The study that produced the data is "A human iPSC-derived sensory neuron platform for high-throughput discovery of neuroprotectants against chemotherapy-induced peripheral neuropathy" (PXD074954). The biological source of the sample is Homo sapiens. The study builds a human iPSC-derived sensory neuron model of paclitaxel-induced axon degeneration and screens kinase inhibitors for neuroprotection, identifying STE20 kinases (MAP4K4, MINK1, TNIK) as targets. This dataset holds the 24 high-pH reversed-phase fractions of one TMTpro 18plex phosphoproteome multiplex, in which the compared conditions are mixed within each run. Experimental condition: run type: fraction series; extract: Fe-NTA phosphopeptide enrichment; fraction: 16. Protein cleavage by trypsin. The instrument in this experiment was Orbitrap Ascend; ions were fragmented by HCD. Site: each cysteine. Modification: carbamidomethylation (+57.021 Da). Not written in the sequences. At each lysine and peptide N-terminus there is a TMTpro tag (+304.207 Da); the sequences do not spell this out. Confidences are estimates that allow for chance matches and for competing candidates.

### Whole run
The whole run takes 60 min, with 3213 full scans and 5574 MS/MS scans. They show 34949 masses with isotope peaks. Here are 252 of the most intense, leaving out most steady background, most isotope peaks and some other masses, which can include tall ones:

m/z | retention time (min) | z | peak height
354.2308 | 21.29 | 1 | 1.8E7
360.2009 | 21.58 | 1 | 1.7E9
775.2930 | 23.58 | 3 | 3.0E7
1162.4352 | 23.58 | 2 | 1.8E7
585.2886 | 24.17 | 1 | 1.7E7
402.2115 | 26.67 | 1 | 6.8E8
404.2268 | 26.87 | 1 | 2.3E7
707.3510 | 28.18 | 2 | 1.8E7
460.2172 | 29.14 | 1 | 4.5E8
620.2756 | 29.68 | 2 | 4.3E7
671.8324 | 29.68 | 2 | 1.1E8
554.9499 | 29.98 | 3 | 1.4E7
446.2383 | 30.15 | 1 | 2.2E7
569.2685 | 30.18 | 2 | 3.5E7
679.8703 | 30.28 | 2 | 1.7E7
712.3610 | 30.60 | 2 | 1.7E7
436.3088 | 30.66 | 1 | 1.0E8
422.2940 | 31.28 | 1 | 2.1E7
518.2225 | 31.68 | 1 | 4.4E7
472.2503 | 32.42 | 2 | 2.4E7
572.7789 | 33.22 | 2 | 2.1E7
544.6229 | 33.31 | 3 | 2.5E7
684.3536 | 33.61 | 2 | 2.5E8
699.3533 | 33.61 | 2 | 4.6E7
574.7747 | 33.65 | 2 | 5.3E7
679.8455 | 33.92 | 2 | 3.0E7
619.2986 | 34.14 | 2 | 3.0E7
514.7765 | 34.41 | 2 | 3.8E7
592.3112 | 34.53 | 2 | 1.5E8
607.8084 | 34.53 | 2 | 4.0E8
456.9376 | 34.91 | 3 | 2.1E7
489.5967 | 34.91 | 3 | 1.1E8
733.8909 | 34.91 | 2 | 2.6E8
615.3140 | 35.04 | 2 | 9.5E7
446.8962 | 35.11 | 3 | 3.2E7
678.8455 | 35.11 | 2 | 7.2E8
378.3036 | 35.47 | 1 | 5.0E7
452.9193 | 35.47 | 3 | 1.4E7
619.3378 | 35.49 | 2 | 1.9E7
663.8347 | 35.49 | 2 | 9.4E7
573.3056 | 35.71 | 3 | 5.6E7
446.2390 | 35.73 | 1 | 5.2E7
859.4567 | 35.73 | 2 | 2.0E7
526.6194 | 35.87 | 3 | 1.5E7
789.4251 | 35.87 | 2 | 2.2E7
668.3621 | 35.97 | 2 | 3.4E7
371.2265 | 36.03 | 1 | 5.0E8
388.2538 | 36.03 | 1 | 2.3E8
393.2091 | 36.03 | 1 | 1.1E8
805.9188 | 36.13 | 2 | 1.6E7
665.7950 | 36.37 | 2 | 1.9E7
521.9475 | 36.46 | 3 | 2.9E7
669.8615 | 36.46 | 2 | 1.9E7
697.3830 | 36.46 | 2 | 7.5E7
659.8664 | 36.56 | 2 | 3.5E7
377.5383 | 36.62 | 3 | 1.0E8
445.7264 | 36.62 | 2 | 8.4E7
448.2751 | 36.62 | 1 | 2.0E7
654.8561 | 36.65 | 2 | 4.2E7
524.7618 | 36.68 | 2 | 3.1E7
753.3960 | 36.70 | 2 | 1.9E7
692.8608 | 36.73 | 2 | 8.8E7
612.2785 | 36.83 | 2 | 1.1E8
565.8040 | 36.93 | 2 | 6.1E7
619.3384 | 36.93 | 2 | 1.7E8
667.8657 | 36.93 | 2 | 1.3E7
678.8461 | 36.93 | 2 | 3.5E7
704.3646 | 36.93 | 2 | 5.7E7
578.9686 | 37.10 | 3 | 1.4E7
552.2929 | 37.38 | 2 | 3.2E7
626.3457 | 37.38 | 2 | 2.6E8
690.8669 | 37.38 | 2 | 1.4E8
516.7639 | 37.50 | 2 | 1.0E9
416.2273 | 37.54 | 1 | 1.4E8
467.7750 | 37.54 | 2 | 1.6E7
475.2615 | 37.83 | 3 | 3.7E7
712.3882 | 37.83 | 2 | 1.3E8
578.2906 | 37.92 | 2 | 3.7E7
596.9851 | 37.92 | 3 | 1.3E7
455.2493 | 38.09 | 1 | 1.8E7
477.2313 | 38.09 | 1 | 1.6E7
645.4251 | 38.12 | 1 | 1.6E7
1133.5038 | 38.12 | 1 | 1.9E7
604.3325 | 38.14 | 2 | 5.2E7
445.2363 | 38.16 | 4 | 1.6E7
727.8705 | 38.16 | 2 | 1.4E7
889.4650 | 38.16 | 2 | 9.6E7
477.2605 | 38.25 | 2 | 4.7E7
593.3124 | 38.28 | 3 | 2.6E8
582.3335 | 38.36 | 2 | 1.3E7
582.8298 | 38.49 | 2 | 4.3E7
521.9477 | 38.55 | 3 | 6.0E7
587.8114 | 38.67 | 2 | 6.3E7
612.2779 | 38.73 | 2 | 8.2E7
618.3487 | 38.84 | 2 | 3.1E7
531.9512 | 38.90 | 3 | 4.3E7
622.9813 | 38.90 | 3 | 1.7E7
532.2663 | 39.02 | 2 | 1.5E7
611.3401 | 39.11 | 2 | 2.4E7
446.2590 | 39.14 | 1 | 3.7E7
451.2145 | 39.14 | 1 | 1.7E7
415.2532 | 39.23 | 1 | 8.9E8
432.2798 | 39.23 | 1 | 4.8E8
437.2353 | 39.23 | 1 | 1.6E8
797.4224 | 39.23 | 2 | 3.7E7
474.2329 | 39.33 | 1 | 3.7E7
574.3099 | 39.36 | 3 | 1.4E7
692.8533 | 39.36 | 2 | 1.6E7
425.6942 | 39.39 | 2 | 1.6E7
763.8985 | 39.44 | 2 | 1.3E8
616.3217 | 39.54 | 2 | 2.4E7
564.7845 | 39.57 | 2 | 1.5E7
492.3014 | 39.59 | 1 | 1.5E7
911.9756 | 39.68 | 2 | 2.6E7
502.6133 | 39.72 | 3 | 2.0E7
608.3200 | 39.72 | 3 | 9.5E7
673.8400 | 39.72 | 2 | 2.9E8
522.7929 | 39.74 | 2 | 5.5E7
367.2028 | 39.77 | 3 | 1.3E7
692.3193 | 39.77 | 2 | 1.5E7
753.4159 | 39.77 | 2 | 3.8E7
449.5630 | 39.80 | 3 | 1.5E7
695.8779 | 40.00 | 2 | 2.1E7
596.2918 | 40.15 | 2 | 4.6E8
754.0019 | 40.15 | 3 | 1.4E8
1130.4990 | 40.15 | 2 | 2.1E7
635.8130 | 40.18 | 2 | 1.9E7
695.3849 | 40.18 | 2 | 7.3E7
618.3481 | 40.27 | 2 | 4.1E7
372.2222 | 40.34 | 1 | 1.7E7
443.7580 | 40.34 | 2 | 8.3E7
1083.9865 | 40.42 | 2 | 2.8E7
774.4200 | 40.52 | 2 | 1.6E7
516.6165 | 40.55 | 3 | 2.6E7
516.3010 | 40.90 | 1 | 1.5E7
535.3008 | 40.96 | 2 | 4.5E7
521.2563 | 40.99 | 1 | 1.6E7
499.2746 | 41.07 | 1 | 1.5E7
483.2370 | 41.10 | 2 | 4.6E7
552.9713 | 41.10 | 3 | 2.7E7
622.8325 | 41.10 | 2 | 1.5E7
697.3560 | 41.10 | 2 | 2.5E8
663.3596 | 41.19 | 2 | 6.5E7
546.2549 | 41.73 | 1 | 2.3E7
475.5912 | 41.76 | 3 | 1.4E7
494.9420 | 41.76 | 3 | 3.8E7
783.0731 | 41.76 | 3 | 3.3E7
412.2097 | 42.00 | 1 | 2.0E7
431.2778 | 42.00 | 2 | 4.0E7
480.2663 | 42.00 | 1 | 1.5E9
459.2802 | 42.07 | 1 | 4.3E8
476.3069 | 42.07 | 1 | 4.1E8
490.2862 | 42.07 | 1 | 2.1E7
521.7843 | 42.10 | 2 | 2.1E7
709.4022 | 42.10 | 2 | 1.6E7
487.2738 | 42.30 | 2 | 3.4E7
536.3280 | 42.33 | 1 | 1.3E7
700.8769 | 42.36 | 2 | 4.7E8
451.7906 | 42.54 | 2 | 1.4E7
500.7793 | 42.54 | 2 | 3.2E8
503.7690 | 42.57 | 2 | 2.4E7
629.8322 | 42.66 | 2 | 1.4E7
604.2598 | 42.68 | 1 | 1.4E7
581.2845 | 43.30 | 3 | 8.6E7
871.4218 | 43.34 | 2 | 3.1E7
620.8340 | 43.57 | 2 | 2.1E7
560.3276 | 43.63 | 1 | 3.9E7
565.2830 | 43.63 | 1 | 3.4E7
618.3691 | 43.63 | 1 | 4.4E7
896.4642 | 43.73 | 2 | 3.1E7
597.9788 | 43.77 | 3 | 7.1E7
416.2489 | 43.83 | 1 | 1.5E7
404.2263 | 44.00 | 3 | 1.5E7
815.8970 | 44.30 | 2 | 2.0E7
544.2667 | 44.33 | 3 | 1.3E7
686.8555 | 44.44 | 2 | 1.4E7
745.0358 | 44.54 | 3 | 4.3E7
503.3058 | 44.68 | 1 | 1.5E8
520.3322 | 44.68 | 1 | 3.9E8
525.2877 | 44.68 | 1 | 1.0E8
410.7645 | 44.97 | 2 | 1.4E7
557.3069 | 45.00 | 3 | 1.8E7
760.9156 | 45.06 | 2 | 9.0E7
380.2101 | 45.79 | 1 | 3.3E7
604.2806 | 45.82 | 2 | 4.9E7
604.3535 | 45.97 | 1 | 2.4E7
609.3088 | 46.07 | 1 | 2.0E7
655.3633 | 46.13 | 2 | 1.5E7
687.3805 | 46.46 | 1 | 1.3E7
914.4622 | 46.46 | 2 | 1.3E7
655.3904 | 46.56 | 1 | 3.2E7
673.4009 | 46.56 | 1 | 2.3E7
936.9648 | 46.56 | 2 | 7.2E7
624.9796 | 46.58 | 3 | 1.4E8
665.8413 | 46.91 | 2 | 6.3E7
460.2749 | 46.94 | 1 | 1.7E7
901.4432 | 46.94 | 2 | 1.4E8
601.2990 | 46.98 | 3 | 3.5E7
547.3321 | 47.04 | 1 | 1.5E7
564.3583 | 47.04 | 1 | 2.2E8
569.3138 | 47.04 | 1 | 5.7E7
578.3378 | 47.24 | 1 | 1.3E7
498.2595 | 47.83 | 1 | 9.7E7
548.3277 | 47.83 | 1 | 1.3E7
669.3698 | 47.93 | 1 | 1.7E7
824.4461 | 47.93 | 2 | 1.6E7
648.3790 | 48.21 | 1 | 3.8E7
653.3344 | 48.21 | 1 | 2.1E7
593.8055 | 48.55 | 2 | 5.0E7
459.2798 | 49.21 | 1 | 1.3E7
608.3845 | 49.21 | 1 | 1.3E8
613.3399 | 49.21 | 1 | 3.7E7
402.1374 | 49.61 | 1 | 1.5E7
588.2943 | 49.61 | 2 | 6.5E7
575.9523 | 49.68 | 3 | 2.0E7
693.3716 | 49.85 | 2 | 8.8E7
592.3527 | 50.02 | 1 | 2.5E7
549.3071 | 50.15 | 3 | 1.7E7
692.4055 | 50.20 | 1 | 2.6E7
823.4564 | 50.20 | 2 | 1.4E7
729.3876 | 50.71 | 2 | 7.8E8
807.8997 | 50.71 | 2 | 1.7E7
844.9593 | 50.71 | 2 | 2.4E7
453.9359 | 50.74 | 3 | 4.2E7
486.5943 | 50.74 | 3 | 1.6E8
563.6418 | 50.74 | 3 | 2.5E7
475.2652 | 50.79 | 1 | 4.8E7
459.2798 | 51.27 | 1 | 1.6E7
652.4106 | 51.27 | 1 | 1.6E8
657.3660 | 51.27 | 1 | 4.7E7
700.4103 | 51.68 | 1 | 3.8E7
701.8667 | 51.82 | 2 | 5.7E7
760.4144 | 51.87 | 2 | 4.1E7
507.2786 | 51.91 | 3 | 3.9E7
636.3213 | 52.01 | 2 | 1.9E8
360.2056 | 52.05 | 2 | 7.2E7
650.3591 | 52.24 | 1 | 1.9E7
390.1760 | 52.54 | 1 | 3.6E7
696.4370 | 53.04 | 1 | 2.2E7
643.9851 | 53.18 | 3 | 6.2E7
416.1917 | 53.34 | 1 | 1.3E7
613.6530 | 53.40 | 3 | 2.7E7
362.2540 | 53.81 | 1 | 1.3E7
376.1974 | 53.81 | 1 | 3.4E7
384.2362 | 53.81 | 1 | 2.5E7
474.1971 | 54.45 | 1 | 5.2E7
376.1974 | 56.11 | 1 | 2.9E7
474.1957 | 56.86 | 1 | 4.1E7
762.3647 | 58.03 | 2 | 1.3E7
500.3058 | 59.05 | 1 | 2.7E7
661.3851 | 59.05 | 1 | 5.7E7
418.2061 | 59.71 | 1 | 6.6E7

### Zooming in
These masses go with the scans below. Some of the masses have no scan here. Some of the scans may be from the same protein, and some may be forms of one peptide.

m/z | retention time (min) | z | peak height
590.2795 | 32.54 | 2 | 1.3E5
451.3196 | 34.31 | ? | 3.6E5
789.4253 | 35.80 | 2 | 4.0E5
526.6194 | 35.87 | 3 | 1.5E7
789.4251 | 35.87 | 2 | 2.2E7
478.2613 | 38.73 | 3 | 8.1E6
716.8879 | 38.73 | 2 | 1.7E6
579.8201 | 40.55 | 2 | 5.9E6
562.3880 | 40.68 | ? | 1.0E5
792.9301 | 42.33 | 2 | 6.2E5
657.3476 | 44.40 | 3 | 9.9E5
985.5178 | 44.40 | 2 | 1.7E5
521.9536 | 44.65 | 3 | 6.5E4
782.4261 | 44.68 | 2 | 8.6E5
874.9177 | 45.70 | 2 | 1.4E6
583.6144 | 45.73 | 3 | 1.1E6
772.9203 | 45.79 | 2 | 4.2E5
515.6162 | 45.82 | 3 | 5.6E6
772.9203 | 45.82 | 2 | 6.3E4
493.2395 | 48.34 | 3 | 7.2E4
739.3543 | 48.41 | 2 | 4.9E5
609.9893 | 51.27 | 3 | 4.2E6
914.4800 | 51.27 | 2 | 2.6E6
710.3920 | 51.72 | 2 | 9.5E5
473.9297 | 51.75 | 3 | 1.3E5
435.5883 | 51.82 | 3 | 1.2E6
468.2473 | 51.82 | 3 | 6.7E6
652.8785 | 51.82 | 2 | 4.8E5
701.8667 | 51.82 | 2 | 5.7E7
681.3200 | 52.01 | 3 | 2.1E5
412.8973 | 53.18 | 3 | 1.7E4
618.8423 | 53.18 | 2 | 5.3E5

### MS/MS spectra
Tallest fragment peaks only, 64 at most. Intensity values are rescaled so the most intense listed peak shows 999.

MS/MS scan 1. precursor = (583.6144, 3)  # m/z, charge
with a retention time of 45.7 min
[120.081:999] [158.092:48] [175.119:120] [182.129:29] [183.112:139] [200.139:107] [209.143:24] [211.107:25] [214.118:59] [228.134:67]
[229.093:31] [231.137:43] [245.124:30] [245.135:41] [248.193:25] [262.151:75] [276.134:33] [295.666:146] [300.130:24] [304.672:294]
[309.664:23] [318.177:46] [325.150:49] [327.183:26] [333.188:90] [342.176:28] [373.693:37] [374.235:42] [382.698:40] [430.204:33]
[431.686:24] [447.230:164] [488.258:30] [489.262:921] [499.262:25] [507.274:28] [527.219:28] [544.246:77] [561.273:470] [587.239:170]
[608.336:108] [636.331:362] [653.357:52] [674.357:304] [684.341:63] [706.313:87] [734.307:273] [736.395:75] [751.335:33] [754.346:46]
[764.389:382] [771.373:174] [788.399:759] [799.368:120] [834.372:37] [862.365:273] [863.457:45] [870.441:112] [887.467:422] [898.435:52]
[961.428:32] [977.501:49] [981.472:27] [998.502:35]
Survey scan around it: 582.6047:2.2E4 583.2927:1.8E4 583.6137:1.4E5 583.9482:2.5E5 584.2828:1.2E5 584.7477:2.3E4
Assignment: S[+79.9663]DFQVNLNNASR
Match probability: 0.99
Fragment ions:
* 120.081 = immonium F
* 489.262 = b2-98
* 788.399 = y7
* 561.273 = y5
* 887.467 = y8
* 764.389 = b4-98
* 636.331 = b3-98
* 674.357 = y6
* 862.365 = b4
* 734.307 = b3
* 771.373 = y7-17
* 587.239 = b2
* 447.230 = y4
* 175.119 = y1
* 870.441 = y8-17
* 200.139 = internal-QV-28
* 333.188 = y3
* 706.313 = a3
* 544.246 = y5-17
* 262.151 = y2
* 228.134 = internal-QV
* 214.118 = internal-VN
* 977.501 = b6-98
* 158.092 = y1-17
* 863.457 = b5-98
* 834.372 = a4
* 998.502 = y9-17
* 430.204 = y4-17
* 276.134 = internal-FQ
* 961.428 = b5
* 229.093 = internal-NN
* 245.124 = y2-17
* 342.176 = internal-QVN
* 499.262 = y9-18^2
* 300.130 = internal-NNA

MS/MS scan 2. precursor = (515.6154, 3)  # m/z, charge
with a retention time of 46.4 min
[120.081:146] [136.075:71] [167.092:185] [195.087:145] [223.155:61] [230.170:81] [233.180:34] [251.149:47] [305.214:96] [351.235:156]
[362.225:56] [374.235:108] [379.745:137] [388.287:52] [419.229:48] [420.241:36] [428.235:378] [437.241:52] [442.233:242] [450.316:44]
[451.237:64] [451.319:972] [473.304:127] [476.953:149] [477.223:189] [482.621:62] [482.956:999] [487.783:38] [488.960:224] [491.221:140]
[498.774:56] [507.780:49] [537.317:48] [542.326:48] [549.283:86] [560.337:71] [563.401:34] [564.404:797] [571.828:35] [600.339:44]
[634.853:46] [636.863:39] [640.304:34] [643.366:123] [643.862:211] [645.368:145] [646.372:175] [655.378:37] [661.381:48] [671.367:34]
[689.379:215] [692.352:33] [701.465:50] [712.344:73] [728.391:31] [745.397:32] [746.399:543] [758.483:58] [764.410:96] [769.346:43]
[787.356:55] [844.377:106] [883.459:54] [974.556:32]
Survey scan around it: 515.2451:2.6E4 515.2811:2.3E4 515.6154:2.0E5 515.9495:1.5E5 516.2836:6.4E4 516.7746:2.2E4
Assignment: S[+79.9663]VSEGHLK
Match probability: 0.99
Fragment ions:
* 482.956 = precursor-98^3
* 451.319 = y1
* 564.404 = y2
* 746.399 = b5-98
* 442.233 = b6-98^2
* 689.379 = b4-98
* 167.092 = internal-GH-28
* 351.235 = y3^2
* 195.087 = internal-GH
* 491.221 = b6^2
* 379.745 = y4^2
* 473.304 = b2-98
* 844.377 = b5
* 305.214 = cleaved tag
* 560.337 = b3-98
* 223.155 = internal-HL-28
* 758.483 = y4
* 498.774 = b7-98^2
* 787.356 = b4
* 883.459 = b6-98
* 701.465 = y3
* 537.317 = y7^2
* 251.149 = internal-HL
* 769.346 = b4-18
* 487.783 = y6^2
* 640.304 = b3-18
* 974.556 = y6

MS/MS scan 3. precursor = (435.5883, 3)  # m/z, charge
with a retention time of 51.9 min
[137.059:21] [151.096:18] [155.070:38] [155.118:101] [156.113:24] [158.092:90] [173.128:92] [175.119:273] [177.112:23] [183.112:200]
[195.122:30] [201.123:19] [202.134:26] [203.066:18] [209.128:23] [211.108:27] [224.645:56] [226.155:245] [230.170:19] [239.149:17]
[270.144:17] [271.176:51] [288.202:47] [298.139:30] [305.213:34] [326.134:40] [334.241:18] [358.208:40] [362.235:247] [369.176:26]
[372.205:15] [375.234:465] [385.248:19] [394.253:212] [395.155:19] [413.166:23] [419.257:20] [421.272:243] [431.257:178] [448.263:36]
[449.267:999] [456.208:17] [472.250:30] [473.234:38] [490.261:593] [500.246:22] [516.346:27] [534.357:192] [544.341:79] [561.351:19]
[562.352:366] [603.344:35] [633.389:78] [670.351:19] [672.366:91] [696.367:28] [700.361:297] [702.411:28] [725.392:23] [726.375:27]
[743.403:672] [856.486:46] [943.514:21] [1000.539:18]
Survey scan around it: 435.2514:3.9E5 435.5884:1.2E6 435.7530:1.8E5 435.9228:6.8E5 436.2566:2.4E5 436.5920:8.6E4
Assignment: GSLAS[-18.0106]LDSLR
Match probability: 0.90
Fragment ions:
* 449.267 = b2
* 743.403 = y7
* 490.261 = y4
* 375.234 = y3
* 562.352 = b3
* 175.119 = y1
* 362.235 = b1
* 421.272 = a2
* 183.112 = internal-S[-18.0106]L
* 534.357 = a3
* 431.257 = b2-18
* 155.118 = internal-S[-18.0106]L-28
* 173.128 = internal-SL-28
* 672.366 = y6
* 158.092 = y1-17
* 544.341 = b3-18
* 633.389 = b4
* 271.176 = y2-17
* 288.202 = y2
* 856.486 = y8
* 358.208 = y3-17
* 473.234 = y4-17
* 603.344 = y5
* 305.213 = cleaved tag
* 472.250 = y4-18
* 298.139 = internal-S[-18.0106]LD
* 702.411 = b5
* 726.375 = y7-17
* 369.176 = internal-AS[-18.0106]LD
* 725.392 = y7-18
* 943.514 = y9
* 201.123 = internal-SL
* 334.241 = a1
* 203.066 = internal-DS
* 372.205 = y7^2

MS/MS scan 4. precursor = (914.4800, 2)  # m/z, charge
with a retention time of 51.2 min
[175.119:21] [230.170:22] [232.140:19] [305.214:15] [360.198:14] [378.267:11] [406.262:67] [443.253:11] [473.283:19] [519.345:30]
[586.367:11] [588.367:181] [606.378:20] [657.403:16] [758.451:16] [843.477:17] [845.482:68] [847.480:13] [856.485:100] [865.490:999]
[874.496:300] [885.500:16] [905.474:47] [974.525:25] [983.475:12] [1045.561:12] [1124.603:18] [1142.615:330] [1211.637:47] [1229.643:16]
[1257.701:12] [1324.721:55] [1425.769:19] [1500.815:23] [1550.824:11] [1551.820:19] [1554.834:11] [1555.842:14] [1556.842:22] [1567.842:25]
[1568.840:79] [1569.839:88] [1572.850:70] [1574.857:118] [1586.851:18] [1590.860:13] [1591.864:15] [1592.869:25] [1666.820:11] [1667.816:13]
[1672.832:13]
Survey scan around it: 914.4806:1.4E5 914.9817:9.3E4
Assignment: TIS[+79.9663]PAESTALLQGR
Match probability: 0.99
Fragment ions:
* 865.490 = precursor-98^2
* 1142.615 = y11
* 588.367 = b3-98
* 845.482 = y8
* 406.262 = b1
* 1324.721 = y13-98
* 905.474 = precursor-18^2
* 1211.637 = y12-98
* 519.345 = b2
* 974.525 = y9
* 175.119 = y1
* 232.140 = y2
* 473.283 = y4
* 1124.603 = y11-18
* 885.500 = b6-98
* 657.403 = y6
* 758.451 = y7
* 305.214 = cleaved tag
* 360.198 = y3
* 983.475 = b6
* 1257.701 = b10-98
* 1045.561 = y10
* 378.267 = a1
* 586.367 = y5

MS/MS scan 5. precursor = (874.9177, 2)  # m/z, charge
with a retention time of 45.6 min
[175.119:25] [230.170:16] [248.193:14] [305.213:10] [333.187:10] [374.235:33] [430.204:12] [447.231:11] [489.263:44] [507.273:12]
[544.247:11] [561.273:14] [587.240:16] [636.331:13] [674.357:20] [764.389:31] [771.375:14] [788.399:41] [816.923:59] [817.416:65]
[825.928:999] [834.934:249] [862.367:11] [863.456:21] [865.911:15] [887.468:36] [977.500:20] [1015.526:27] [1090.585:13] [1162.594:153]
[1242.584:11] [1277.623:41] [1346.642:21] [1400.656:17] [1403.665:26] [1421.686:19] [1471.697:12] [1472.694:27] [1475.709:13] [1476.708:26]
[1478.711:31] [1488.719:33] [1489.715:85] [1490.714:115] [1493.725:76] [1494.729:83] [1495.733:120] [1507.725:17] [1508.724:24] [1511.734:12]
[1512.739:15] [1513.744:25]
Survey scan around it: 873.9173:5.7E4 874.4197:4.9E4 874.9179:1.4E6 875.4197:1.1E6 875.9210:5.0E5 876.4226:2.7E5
Same neutral mass as scan 1, in a different charge state and at about the same time. The peaks in common include scan 1's b4, y1, y3, y4, y5, y6, y7 and y8.
Assignment: S[+79.9663]DFQVNLNNASR
Match probability: 0.99
Fragment ions:
* 825.928 = precursor-98^2
* 1162.594 = y10
* 489.263 = b2-98
* 1277.623 = y11
* 788.399 = y7
* 887.468 = y8
* 764.389 = b4-98
* 1015.526 = y9
* 175.119 = y1
* 863.456 = b5-98
* 977.500 = b6-98
* 674.357 = y6
* 587.240 = b2
* 865.911 = precursor-18^2
* 561.273 = y5
* 771.375 = y7-17
* 1090.585 = b7-98
* 636.331 = b3-98
* 430.204 = y4-17
* 544.247 = y5-17
* 862.367 = b4
* 447.231 = y4
* 305.213 = cleaved tag
* 333.187 = y3

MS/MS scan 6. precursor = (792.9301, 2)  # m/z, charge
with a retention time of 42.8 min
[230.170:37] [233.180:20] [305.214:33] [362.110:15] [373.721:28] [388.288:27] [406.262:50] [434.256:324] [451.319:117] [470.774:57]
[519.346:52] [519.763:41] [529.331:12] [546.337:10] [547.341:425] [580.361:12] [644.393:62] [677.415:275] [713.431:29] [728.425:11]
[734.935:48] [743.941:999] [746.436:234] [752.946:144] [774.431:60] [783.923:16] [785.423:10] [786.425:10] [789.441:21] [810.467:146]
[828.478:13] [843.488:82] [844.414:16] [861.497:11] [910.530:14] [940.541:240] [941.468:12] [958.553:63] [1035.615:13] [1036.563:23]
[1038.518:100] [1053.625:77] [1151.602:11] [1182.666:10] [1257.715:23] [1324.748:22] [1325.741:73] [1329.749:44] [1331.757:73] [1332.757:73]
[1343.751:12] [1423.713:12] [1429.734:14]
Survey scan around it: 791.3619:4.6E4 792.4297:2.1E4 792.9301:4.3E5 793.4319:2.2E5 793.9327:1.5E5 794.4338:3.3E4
Assignment: ELPPS[+79.9663]PEK
Match probability: 0.99
Fragment ions:
* 743.941 = precursor-98^2
* 547.341 = b2
* 434.256 = b1
* 677.415 = y3
* 940.541 = y6-98
* 746.436 = y4-98
* 810.467 = b5-98
* 451.319 = y1
* 1038.518 = y6
* 843.488 = y5-98
* 1053.625 = y7-98
* 644.393 = b3
* 470.774 = y6-98^2
* 519.346 = a2
* 406.262 = a1
* 519.763 = y6^2
* 305.214 = cleaved tag
* 373.721 = y4-98^2
* 1036.563 = b7-98
* 783.923 = precursor-18^2
* 844.414 = y4
* 362.110 = internal-PPS[+79.9663]
* 580.361 = y2
* 941.468 = y5
* 529.331 = b2-18
* 1151.602 = y7

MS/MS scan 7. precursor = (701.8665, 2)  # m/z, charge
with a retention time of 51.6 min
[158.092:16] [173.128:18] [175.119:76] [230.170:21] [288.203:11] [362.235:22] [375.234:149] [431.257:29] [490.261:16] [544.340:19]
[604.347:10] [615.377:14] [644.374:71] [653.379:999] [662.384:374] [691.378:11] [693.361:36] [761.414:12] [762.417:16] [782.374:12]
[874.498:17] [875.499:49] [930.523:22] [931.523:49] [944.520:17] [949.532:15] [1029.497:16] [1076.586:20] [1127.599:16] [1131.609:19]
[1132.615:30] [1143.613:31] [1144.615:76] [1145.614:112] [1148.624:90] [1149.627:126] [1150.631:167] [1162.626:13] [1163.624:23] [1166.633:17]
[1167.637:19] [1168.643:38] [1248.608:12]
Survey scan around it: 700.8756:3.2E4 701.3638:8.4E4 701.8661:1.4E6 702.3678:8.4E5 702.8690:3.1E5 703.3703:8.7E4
Against scan 3, this peptide measures about 97.98 Da heavier. Shared peaks include that scan's b1, y1, y2, y3 and y4.
Assignment: GS[+79.9663]LASLDSLR
Match probability: 0.99
Fragment ions:
* 375.234 = y3
* 175.119 = y1
* 431.257 = b2-98
* 930.523 = b7-98
* 362.235 = b1
* 544.340 = b3-98
* 874.498 = y8
* 490.261 = y4
* 158.092 = y1-17
* 615.377 = b4-98
* 761.414 = y7
* 782.374 = b5-18
* 288.203 = y2

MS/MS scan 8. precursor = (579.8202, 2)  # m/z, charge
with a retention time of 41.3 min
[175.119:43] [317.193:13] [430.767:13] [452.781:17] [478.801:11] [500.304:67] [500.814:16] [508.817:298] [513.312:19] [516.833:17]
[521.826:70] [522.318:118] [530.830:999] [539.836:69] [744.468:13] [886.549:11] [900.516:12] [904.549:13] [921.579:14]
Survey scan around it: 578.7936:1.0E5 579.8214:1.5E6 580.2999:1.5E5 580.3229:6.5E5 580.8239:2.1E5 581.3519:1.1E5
Assignment: RITS[+79.9663]AAR
Match probability: 0.65
Other contenders: RIT[+79.9663]SAAR, probability 0.20
Localization is not certain.
Fragment ions, taking the likeliest candidate:
* 530.830 = precursor-98^2
* 175.119 = y1
* 317.193 = y3
* 744.468 = b4-98
* 886.549 = b6-98

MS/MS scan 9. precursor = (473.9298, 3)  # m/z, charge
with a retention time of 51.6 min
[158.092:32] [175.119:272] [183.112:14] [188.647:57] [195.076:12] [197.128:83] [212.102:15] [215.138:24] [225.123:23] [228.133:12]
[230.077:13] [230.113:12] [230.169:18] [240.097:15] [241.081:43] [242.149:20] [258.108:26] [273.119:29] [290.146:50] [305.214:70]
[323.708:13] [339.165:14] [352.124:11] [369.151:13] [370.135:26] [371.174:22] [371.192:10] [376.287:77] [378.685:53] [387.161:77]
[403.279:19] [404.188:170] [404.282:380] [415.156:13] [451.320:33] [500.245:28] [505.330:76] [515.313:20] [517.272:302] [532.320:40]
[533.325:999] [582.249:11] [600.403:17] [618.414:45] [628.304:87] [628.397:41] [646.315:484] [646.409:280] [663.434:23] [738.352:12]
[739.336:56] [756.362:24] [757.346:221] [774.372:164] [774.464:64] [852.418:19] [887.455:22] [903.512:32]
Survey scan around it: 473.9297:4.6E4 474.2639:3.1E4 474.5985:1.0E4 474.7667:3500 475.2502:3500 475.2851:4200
Assignment: VELQELNDR
Match probability: 0.99
Fragment ions:
* 533.325 = b2
* 646.315 = y5
* 404.282 = b1
* 517.272 = y4
* 646.409 = b3
* 175.119 = y1
* 757.346 = y6-17
* 404.188 = y3
* 774.372 = y6
* 628.304 = y5-18
* 376.287 = a1
* 387.161 = y3-17
* 505.330 = a2
* 305.214 = cleaved tag
* 774.464 = b4
* 378.685 = y6-18^2
* 290.146 = y2
* 618.414 = a3
* 628.397 = b3-18
* 158.092 = y1-17
* 903.512 = b5
* 273.119 = y2-17
* 500.245 = y4-17
* 258.108 = internal-QE
* 756.362 = y6-18
* 887.455 = y7
* 515.313 = b2-18
* 242.149 = internal-LQ
* 240.097 = internal-QE-18
* 230.077 = internal-ND
* 230.113 = internal-QE-28
* 228.133 = internal-LN
* 371.192 = internal-ELQ

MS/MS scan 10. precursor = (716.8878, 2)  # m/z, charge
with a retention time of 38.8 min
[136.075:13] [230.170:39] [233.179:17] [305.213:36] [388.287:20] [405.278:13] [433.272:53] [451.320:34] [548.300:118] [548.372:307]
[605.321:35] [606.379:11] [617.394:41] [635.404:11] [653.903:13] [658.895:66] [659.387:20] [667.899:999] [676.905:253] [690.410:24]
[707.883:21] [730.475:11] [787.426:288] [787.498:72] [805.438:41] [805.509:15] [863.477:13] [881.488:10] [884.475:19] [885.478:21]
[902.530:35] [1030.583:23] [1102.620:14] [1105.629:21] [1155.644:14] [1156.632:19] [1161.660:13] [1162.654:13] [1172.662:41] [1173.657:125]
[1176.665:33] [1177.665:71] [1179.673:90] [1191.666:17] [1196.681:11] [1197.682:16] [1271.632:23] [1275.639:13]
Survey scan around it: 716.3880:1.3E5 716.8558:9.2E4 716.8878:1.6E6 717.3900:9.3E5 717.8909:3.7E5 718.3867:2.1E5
Assignment: QDGLS[+79.9663]PK
Match probability: 0.99
Fragment ions:
* 667.899 = precursor-98^2
* 548.372 = y2
* 787.426 = b5-98
* 548.300 = b2
* 787.498 = y5-98
* 433.272 = b1
* 617.394 = y3-98
* 305.213 = cleaved tag
* 605.321 = b3
* 902.530 = y6-98
* 451.320 = y1
* 707.883 = precursor-18^2
* 885.478 = y5
* 884.475 = b6-98
* 405.278 = a1
* 730.475 = y4-98

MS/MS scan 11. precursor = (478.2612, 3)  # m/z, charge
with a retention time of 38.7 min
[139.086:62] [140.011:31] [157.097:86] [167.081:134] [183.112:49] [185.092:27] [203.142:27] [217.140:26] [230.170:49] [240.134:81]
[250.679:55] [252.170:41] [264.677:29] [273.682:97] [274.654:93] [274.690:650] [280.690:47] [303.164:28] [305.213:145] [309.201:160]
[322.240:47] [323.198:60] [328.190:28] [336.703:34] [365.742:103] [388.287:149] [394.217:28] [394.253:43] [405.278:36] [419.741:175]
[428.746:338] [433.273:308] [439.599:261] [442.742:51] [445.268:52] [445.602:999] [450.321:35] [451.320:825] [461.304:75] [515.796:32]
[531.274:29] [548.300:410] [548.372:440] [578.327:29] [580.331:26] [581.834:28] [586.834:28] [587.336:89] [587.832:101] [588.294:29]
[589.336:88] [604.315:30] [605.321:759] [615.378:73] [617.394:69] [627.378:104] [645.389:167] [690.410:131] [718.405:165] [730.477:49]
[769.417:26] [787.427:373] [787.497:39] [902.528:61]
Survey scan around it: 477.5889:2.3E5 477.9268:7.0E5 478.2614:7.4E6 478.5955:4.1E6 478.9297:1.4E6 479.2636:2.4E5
The same neutral mass as scan 10, in a different charge state and at about the same time. The peaks in common include scan 10's b1, b2, b3, y1 and y2.
Assignment: QDGLS[+79.9663]PK
Match probability: 0.99
Fragment ions:
* 445.602 = precursor-98^3
* 451.320 = y1
* 605.321 = b3
* 274.690 = y2^2
* 548.372 = y2
* 548.300 = b2
* 787.427 = b5-98
* 433.273 = b1
* 718.405 = b4
* 309.201 = y3-98^2
* 305.213 = cleaved tag
* 690.410 = a4
* 365.742 = y4-98^2
* 617.394 = y3-98
* 902.528 = y6-98
* 730.477 = y4-98
* 394.253 = y5-98^2
* 787.497 = y5-98
* 405.278 = a1
* 588.294 = b3-17
* 531.274 = b2-17

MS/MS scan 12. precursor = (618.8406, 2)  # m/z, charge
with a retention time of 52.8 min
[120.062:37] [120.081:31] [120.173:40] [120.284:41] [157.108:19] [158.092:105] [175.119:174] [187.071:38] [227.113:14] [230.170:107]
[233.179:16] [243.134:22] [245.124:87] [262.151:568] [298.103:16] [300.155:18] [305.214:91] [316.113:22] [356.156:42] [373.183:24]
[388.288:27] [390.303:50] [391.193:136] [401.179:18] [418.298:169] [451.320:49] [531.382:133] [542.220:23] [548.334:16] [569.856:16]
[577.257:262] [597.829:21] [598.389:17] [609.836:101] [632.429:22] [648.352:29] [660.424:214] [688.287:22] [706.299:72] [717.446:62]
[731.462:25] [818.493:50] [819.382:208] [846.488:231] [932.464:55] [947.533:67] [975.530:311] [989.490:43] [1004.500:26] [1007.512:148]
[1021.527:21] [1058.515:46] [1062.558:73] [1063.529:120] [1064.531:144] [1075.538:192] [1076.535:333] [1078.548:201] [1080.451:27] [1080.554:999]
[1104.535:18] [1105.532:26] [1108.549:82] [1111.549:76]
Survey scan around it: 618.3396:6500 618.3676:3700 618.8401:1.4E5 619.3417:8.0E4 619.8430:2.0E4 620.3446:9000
Assignment: LLEGEESR
Match probability: 0.99
Fragment ions:
* 262.151 = y2
* 975.530 = b6
* 577.257 = y5
* 846.488 = b5
* 660.424 = b3
* 819.382 = y7
* 175.119 = y1
* 418.298 = b1
* 391.193 = y3
* 531.382 = b2
* 158.092 = y1-17
* 609.836 = precursor-18^2
* 305.214 = cleaved tag
* 245.124 = y2-17
* 1062.558 = b7
* 706.299 = y6
* 947.533 = a6
* 717.446 = b4
* 390.303 = a1
* 818.493 = a5
* 187.071 = internal-EG
* 373.183 = y3-18
* 632.429 = a3
* 688.287 = y6-18
* 316.113 = internal-EGE
* 243.134 = internal-LE
* 157.108 = y1-18
* 300.155 = internal-LEG
* 298.103 = internal-EGE-18

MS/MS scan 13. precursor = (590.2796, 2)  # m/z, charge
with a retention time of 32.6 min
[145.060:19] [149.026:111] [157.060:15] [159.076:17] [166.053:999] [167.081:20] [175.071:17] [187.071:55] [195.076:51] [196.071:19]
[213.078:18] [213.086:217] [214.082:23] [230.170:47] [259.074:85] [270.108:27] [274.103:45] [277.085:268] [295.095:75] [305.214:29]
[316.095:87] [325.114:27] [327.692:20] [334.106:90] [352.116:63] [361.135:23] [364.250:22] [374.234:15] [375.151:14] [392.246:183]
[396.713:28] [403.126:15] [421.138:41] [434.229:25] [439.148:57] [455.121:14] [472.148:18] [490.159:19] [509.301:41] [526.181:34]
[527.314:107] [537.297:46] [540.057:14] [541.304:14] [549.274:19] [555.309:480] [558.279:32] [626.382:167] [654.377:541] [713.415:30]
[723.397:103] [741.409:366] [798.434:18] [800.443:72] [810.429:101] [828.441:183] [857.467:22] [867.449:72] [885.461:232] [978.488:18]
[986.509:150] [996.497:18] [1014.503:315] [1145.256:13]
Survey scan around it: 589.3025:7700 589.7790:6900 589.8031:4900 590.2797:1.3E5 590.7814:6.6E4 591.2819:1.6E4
Assignment: SYVSSGEM[+15.9949]
Match probability: 0.99
Fragment ions:
* 166.053 = y1
* 654.377 = b3
* 555.309 = b2
* 741.409 = b4
* 1014.503 = b7
* 277.085 = y2-18
* 885.461 = b6
* 828.441 = b5
* 392.246 = b1
* 626.382 = a3
* 986.509 = a7
* 527.314 = a2
* 723.397 = b4-18
* 810.429 = b5-18
* 334.106 = y3-18
* 295.095 = y2
* 800.443 = a5
* 867.449 = b6-18
* 352.116 = y3
* 439.148 = y4
* 187.071 = internal-GE
* 537.297 = b2-18
* 274.103 = internal-SGE
* 421.138 = y4-18
* 526.181 = y5
* 558.279 = precursor-64^2
* 713.415 = a4
* 305.214 = cleaved tag
* 361.135 = internal-SSGE
* 857.467 = a6
* 364.250 = a1
* 145.060 = internal-SG
* 996.497 = b7-18
* 175.071 = internal-SS
* 159.076 = internal-GE-28
* 157.060 = internal-SS-18
* 375.151 = y4-64

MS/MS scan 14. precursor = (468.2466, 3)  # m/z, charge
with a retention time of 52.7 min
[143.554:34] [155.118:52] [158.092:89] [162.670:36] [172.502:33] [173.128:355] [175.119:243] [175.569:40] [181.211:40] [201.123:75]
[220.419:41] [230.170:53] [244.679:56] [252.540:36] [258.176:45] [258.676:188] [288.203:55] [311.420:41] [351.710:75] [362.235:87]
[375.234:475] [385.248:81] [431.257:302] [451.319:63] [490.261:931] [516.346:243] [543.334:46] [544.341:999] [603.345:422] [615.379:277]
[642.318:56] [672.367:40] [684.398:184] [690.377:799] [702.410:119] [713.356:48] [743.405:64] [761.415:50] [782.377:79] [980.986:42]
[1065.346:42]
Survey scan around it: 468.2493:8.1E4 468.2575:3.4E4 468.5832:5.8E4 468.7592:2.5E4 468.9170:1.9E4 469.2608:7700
Same neutral mass as scan 7, in a different charge state. Recurring here: that scan's b1, y1, y2, y3, y4 and y7.
Assignment: GS[+79.9663]LASLDSLR
Match probability: 0.99
Fragment ions:
* 544.341 = b3-98
* 490.261 = y4
* 690.377 = y6
* 375.234 = y3
* 603.345 = y5
* 173.128 = internal-SL-28
* 431.257 = b2-98
* 615.379 = b4-98
* 175.119 = y1
* 702.410 = b5-98
* 158.092 = y1-17
* 362.235 = b1
* 782.377 = b5-18
* 201.123 = internal-SL
* 743.405 = y7-18
* 642.318 = b3
* 288.203 = y2
* 761.415 = y7
* 713.356 = b4
* 672.367 = y6-18

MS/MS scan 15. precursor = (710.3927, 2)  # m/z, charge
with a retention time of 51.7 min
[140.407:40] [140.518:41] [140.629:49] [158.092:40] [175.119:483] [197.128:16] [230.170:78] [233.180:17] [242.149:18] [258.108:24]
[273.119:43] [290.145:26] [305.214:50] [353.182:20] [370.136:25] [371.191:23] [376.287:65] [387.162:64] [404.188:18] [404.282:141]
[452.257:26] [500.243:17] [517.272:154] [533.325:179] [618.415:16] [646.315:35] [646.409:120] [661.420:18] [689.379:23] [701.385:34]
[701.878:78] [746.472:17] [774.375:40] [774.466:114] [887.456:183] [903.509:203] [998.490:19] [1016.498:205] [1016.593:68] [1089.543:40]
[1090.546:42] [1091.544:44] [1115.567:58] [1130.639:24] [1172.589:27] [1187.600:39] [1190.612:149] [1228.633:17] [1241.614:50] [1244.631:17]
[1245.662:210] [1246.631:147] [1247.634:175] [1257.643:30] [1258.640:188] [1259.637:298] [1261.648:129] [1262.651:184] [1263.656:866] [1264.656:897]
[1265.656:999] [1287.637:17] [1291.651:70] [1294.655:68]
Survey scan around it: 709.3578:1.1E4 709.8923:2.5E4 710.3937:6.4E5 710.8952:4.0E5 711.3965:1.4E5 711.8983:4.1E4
Same neutral mass as scan 9, at another charge and at about the same time. Recurring here: that scan's b5, y1, y2, y3, y4, y5, y6 and y7.
Assignment: VELQELNDR
Match probability: 0.99
Fragment ions:
* 175.119 = y1
* 1245.662 = b8
* 1016.498 = y8
* 903.509 = b5
* 887.456 = y7
* 533.325 = b2
* 517.272 = y4
* 404.282 = b1
* 646.409 = b3
* 774.466 = b4
* 701.878 = precursor-17^2
* 1016.593 = b6
* 376.287 = a1
* 387.162 = y3-17
* 305.214 = cleaved tag
* 273.119 = y2-17
* 158.092 = y1-17
* 774.375 = y6
* 646.315 = y5
* 701.385 = precursor-18^2
* 290.145 = y2
* 1130.639 = b7
* 371.191 = internal-ELQ
* 353.182 = internal-ELQ-18
* 998.490 = y8-18
* 404.188 = y3
* 500.243 = y4-17
* 1228.633 = b8-17
* 746.472 = a4
* 618.415 = a3

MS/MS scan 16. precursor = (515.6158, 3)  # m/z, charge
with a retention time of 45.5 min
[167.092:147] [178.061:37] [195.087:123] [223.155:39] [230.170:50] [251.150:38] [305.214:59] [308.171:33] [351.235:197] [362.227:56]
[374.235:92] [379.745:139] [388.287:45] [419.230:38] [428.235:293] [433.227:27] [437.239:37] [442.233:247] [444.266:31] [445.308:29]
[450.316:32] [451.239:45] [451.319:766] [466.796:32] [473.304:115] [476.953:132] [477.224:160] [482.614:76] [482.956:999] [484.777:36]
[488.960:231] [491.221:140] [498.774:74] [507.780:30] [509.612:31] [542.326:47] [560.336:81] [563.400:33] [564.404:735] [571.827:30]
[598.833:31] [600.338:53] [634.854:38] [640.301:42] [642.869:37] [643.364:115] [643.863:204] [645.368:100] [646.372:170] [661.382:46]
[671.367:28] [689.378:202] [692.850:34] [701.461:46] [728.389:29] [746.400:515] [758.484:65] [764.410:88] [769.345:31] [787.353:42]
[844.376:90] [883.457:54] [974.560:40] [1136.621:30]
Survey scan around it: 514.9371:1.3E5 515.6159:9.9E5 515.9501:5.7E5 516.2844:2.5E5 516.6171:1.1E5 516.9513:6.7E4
Same precursor as scan 2. Shared peaks include scan 2's b6^2, y1, y2, y3, y3^2, y4, y4^2 and y6.
Assignment: S[+79.9663]VSEGHLK
Match probability: 0.99
Fragment ions:
* 482.956 = precursor-98^3
* 451.319 = y1
* 564.404 = y2
* 746.400 = b5-98
* 442.233 = b6-98^2
* 689.378 = b4-98
* 351.235 = y3^2
* 167.092 = internal-GH-28
* 491.221 = b6^2
* 379.745 = y4^2
* 195.087 = internal-GH
* 473.304 = b2-98
* 844.376 = b5
* 560.336 = b3-98
* 498.774 = b7-98^2
* 758.484 = y4
* 305.214 = cleaved tag
* 883.457 = b6-98
* 701.461 = y3
* 640.301 = b3-18
* 787.353 = b4
* 974.560 = y6
* 223.155 = internal-HL-28
* 251.150 = internal-HL
* 308.171 = internal-GHL
* 769.345 = b4-18
* 509.612 = precursor-18^3
* 444.266 = y5^2

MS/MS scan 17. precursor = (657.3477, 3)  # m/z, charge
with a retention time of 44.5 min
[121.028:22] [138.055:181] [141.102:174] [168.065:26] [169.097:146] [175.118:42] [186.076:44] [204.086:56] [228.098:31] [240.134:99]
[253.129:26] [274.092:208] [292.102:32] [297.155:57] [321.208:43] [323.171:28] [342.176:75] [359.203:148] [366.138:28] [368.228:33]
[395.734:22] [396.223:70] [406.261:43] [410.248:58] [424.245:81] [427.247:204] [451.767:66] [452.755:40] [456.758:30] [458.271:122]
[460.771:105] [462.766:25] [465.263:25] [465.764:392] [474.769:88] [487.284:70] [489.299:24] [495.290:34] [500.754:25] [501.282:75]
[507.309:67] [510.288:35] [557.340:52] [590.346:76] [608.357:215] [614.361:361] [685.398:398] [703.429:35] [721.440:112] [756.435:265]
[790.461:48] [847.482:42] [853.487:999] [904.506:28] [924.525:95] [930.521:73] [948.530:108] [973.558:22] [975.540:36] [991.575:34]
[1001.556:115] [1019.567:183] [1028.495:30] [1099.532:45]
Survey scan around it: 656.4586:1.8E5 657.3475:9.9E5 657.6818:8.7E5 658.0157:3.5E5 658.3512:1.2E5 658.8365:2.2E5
Assignment: TTTLS[+79.9663]GTAPAAGVVPSR
Match probability: 0.99
Fragment ions:
* 853.487 = y9
* 685.398 = y7
* 614.361 = y6
* 756.435 = y8
* 608.357 = b3
* 427.247 = y9^2
* 1019.567 = b8-98
* 141.102 = internal-AP-28
* 359.203 = y3
* 169.097 = internal-AP
* 458.271 = y4
* 721.440 = b4
* 948.530 = b7-98
* 240.134 = internal-APA
* 924.525 = y10
* 590.346 = b3-18
* 342.176 = y3-17
* 396.223 = internal-PAAGV
* 507.309 = b2
* 297.155 = internal-PAAG
* 557.340 = y5
* 790.461 = b5-98
* 1099.532 = b8-18
* 406.261 = b1
* 847.482 = b6-98
* 175.118 = y1
* 703.429 = b4-18
* 495.290 = internal-PAAGVV
* 1028.495 = b7-18
* 462.766 = y10^2
* 489.299 = b2-18

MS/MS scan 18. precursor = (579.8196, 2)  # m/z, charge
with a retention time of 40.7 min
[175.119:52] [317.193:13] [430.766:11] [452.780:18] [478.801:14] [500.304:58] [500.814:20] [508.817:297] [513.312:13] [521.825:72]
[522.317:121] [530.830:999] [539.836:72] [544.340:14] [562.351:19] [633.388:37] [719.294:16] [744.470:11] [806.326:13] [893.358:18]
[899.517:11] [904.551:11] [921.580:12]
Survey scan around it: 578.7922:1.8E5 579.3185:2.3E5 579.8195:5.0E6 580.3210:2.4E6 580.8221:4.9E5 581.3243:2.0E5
Assignment: RITS[+79.9663]AAR
Match probability: 0.65
Other contenders: RIT[+79.9663]SAAR, probability 0.25
Localization is not certain.
Fragment ions, taking the likeliest candidate:
* 530.830 = precursor-98^2
* 175.119 = y1
* 317.193 = y3
* 744.470 = b4-98

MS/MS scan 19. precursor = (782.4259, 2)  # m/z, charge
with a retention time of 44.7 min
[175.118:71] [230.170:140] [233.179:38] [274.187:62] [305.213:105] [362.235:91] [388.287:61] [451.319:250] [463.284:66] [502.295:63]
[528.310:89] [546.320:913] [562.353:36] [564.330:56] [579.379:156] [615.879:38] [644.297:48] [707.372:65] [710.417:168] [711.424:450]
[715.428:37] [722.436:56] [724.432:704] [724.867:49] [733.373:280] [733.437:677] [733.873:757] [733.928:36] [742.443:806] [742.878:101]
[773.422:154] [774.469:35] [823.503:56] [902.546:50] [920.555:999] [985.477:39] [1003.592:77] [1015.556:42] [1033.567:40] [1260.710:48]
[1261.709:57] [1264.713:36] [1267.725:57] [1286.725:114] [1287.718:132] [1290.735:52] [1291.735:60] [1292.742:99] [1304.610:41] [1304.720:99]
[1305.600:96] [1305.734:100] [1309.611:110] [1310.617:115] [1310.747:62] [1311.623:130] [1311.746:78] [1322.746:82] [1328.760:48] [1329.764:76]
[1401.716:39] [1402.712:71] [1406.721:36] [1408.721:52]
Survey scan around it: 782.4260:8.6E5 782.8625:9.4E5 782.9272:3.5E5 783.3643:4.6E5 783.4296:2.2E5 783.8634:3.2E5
Assignment: GTT[+79.9663]PLMQK
Match probability: 0.99
Fragment ions:
* 920.555 = y5
* 546.320 = b3-98
* 733.437 = precursor-98^2
* 451.319 = y1
* 710.417 = y3
* 579.379 = y2
* 773.422 = precursor-18^2
* 305.213 = cleaved tag
* 362.235 = b1
* 1003.592 = y6-98
* 463.284 = b2
* 502.295 = y6-98^2
* 823.503 = y4
* 644.297 = b3
* 1015.556 = b7-98
* 985.477 = b6
* 562.353 = y2-17

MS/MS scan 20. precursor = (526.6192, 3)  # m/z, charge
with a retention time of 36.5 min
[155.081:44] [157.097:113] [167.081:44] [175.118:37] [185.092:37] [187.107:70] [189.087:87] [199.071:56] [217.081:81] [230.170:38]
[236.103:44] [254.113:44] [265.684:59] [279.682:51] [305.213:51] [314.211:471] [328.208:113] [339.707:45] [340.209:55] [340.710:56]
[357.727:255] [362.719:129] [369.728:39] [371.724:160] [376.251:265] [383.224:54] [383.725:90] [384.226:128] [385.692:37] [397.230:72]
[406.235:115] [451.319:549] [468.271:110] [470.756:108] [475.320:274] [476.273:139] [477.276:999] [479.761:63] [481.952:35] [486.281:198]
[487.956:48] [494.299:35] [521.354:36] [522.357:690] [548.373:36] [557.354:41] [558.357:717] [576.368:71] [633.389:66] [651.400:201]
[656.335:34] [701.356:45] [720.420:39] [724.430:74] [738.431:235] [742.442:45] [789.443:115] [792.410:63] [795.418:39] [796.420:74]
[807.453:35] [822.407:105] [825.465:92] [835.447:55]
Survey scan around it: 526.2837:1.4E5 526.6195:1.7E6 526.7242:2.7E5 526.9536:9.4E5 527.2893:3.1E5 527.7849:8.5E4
Assignment: AVT[+79.9663]PSSEAK
Match probability: 0.99
Fragment ions:
* 558.357 = b3-98
* 522.357 = y2
* 451.319 = y1
* 475.320 = b2
* 376.251 = b1
* 738.431 = y4
* 651.400 = y3
* 822.407 = b5-18
* 825.465 = y5
* 633.389 = y3-18
* 305.213 = cleaved tag
* 742.442 = b5-98
* 720.420 = y4-18
* 807.453 = y5-18
* 656.335 = b3

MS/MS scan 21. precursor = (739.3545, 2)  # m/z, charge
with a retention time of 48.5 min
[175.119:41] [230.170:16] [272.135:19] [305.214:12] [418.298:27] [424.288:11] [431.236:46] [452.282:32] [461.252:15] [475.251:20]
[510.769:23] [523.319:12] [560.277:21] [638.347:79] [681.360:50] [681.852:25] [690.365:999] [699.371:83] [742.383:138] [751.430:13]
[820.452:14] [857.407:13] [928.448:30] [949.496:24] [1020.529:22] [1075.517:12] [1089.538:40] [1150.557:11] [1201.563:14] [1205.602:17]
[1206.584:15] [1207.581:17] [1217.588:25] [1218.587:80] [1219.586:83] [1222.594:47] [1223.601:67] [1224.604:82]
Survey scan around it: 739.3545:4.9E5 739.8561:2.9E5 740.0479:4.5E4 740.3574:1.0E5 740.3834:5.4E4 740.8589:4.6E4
Assignment: FADLS[+79.9663]EAANR
Match probability: 0.99
Fragment ions:
* 690.365 = precursor-98^2
* 742.383 = y7-98
* 638.347 = b3
* 431.236 = y4
* 175.119 = y1
* 452.282 = b1
* 928.448 = y9-98
* 949.496 = b6-98
* 1020.529 = b7-98
* 560.277 = y5
* 272.135 = y2-17
* 1205.602 = b9-98
* 820.452 = b5-98
* 857.407 = y8-98
* 751.430 = b4
* 305.214 = cleaved tag
* 523.319 = b2
* 424.288 = a1

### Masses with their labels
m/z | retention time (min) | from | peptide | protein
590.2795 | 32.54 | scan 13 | SYVSSGEM[+15.9949] | GFAP
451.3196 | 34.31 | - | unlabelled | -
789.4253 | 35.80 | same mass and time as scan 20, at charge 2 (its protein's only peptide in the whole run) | AVT[+79.9663]PSSEAK | ATXN2 (rests on one peptide)
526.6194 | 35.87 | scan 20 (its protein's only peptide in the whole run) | AVT[+79.9663]PSSEAK | ATXN2 (rests on one peptide)
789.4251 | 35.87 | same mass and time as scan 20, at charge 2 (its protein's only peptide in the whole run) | AVT[+79.9663]PSSEAK | ATXN2 (rests on one peptide)
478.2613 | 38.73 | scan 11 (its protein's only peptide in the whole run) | QDGLS[+79.9663]PK | SH3PXD2B (rests on one peptide)
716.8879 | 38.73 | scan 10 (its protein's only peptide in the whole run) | QDGLS[+79.9663]PK | SH3PXD2B (rests on one peptide)
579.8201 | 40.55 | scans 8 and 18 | RITS[+79.9663]AAR (site uncertain) | GFAP
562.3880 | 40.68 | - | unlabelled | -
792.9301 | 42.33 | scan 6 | ELPPS[+79.9663]PEK | MAP4
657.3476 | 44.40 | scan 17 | TTTLS[+79.9663]GTAPAAGVVPSR | MAP4
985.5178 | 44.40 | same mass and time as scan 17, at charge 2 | TTTLS[+79.9663]GTAPAAGVVPSR | MAP4
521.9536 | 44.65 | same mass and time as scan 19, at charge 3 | GTT[+79.9663]PLMQK | a variant or close relative of CTNND1
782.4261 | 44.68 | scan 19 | GTT[+79.9663]PLMQK | a variant or close relative of CTNND1
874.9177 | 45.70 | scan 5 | S[+79.9663]DFQVNLNNASR | CTNND1
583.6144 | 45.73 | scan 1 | S[+79.9663]DFQVNLNNASR | CTNND1
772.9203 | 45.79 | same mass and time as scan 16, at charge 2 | S[+79.9663]VSEGHLK | GFAP
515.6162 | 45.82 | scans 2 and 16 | S[+79.9663]VSEGHLK | GFAP
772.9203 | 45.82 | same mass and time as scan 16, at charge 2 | S[+79.9663]VSEGHLK | GFAP
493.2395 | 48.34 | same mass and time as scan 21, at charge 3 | FADLS[+79.9663]EAANR | VIM
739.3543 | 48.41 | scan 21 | FADLS[+79.9663]EAANR | VIM
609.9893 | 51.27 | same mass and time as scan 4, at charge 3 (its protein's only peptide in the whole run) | TIS[+79.9663]PAESTALLQGR | CENPC (rests on one peptide)
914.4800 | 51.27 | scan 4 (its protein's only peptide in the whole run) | TIS[+79.9663]PAESTALLQGR | CENPC (rests on one peptide)
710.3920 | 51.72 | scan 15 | VELQELNDR | VIM (or a close relative)
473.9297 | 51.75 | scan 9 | VELQELNDR | VIM (or a close relative)
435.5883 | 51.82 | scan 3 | GSLAS[-18.0106]LDSLR | CTNND1
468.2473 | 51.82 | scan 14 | GS[+79.9663]LASLDSLR | CTNND1
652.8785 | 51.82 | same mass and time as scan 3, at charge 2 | GSLAS[-18.0106]LDSLR | CTNND1
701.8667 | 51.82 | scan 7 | GS[+79.9663]LASLDSLR | CTNND1
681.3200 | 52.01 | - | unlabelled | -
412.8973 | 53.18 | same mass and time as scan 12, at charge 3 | LLEGEESR | VIM (or a close relative)
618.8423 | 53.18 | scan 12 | LLEGEESR | VIM (or a close relative)

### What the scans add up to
- Scans 1, 3, 5, 7, 14 and 19: 3 peptides of Catenin delta-1 (CTNND1, O60716) or of its close relatives.
- Scans 2, 8, 13, 16 and 18: 3 peptides of Glial fibrillary acidic protein (GFAP, P14136). These scans cover residues 5-11, 13-20 and 398-405 of its 432 residues.
- Scans 6 and 17: 2 peptides of Microtubule-associated protein 4 (MAP4, P27816). These scans cover residues 692-699 and 872-888 of its 1152 residues.
- Scans 9, 12, 15 and 21: 3 peptides of Vimentin (VIM, P08670). These scans cover residues 105-113, 295-304 and 403-410 of its 466 residues. 2 of the peptides could also come from a close relative.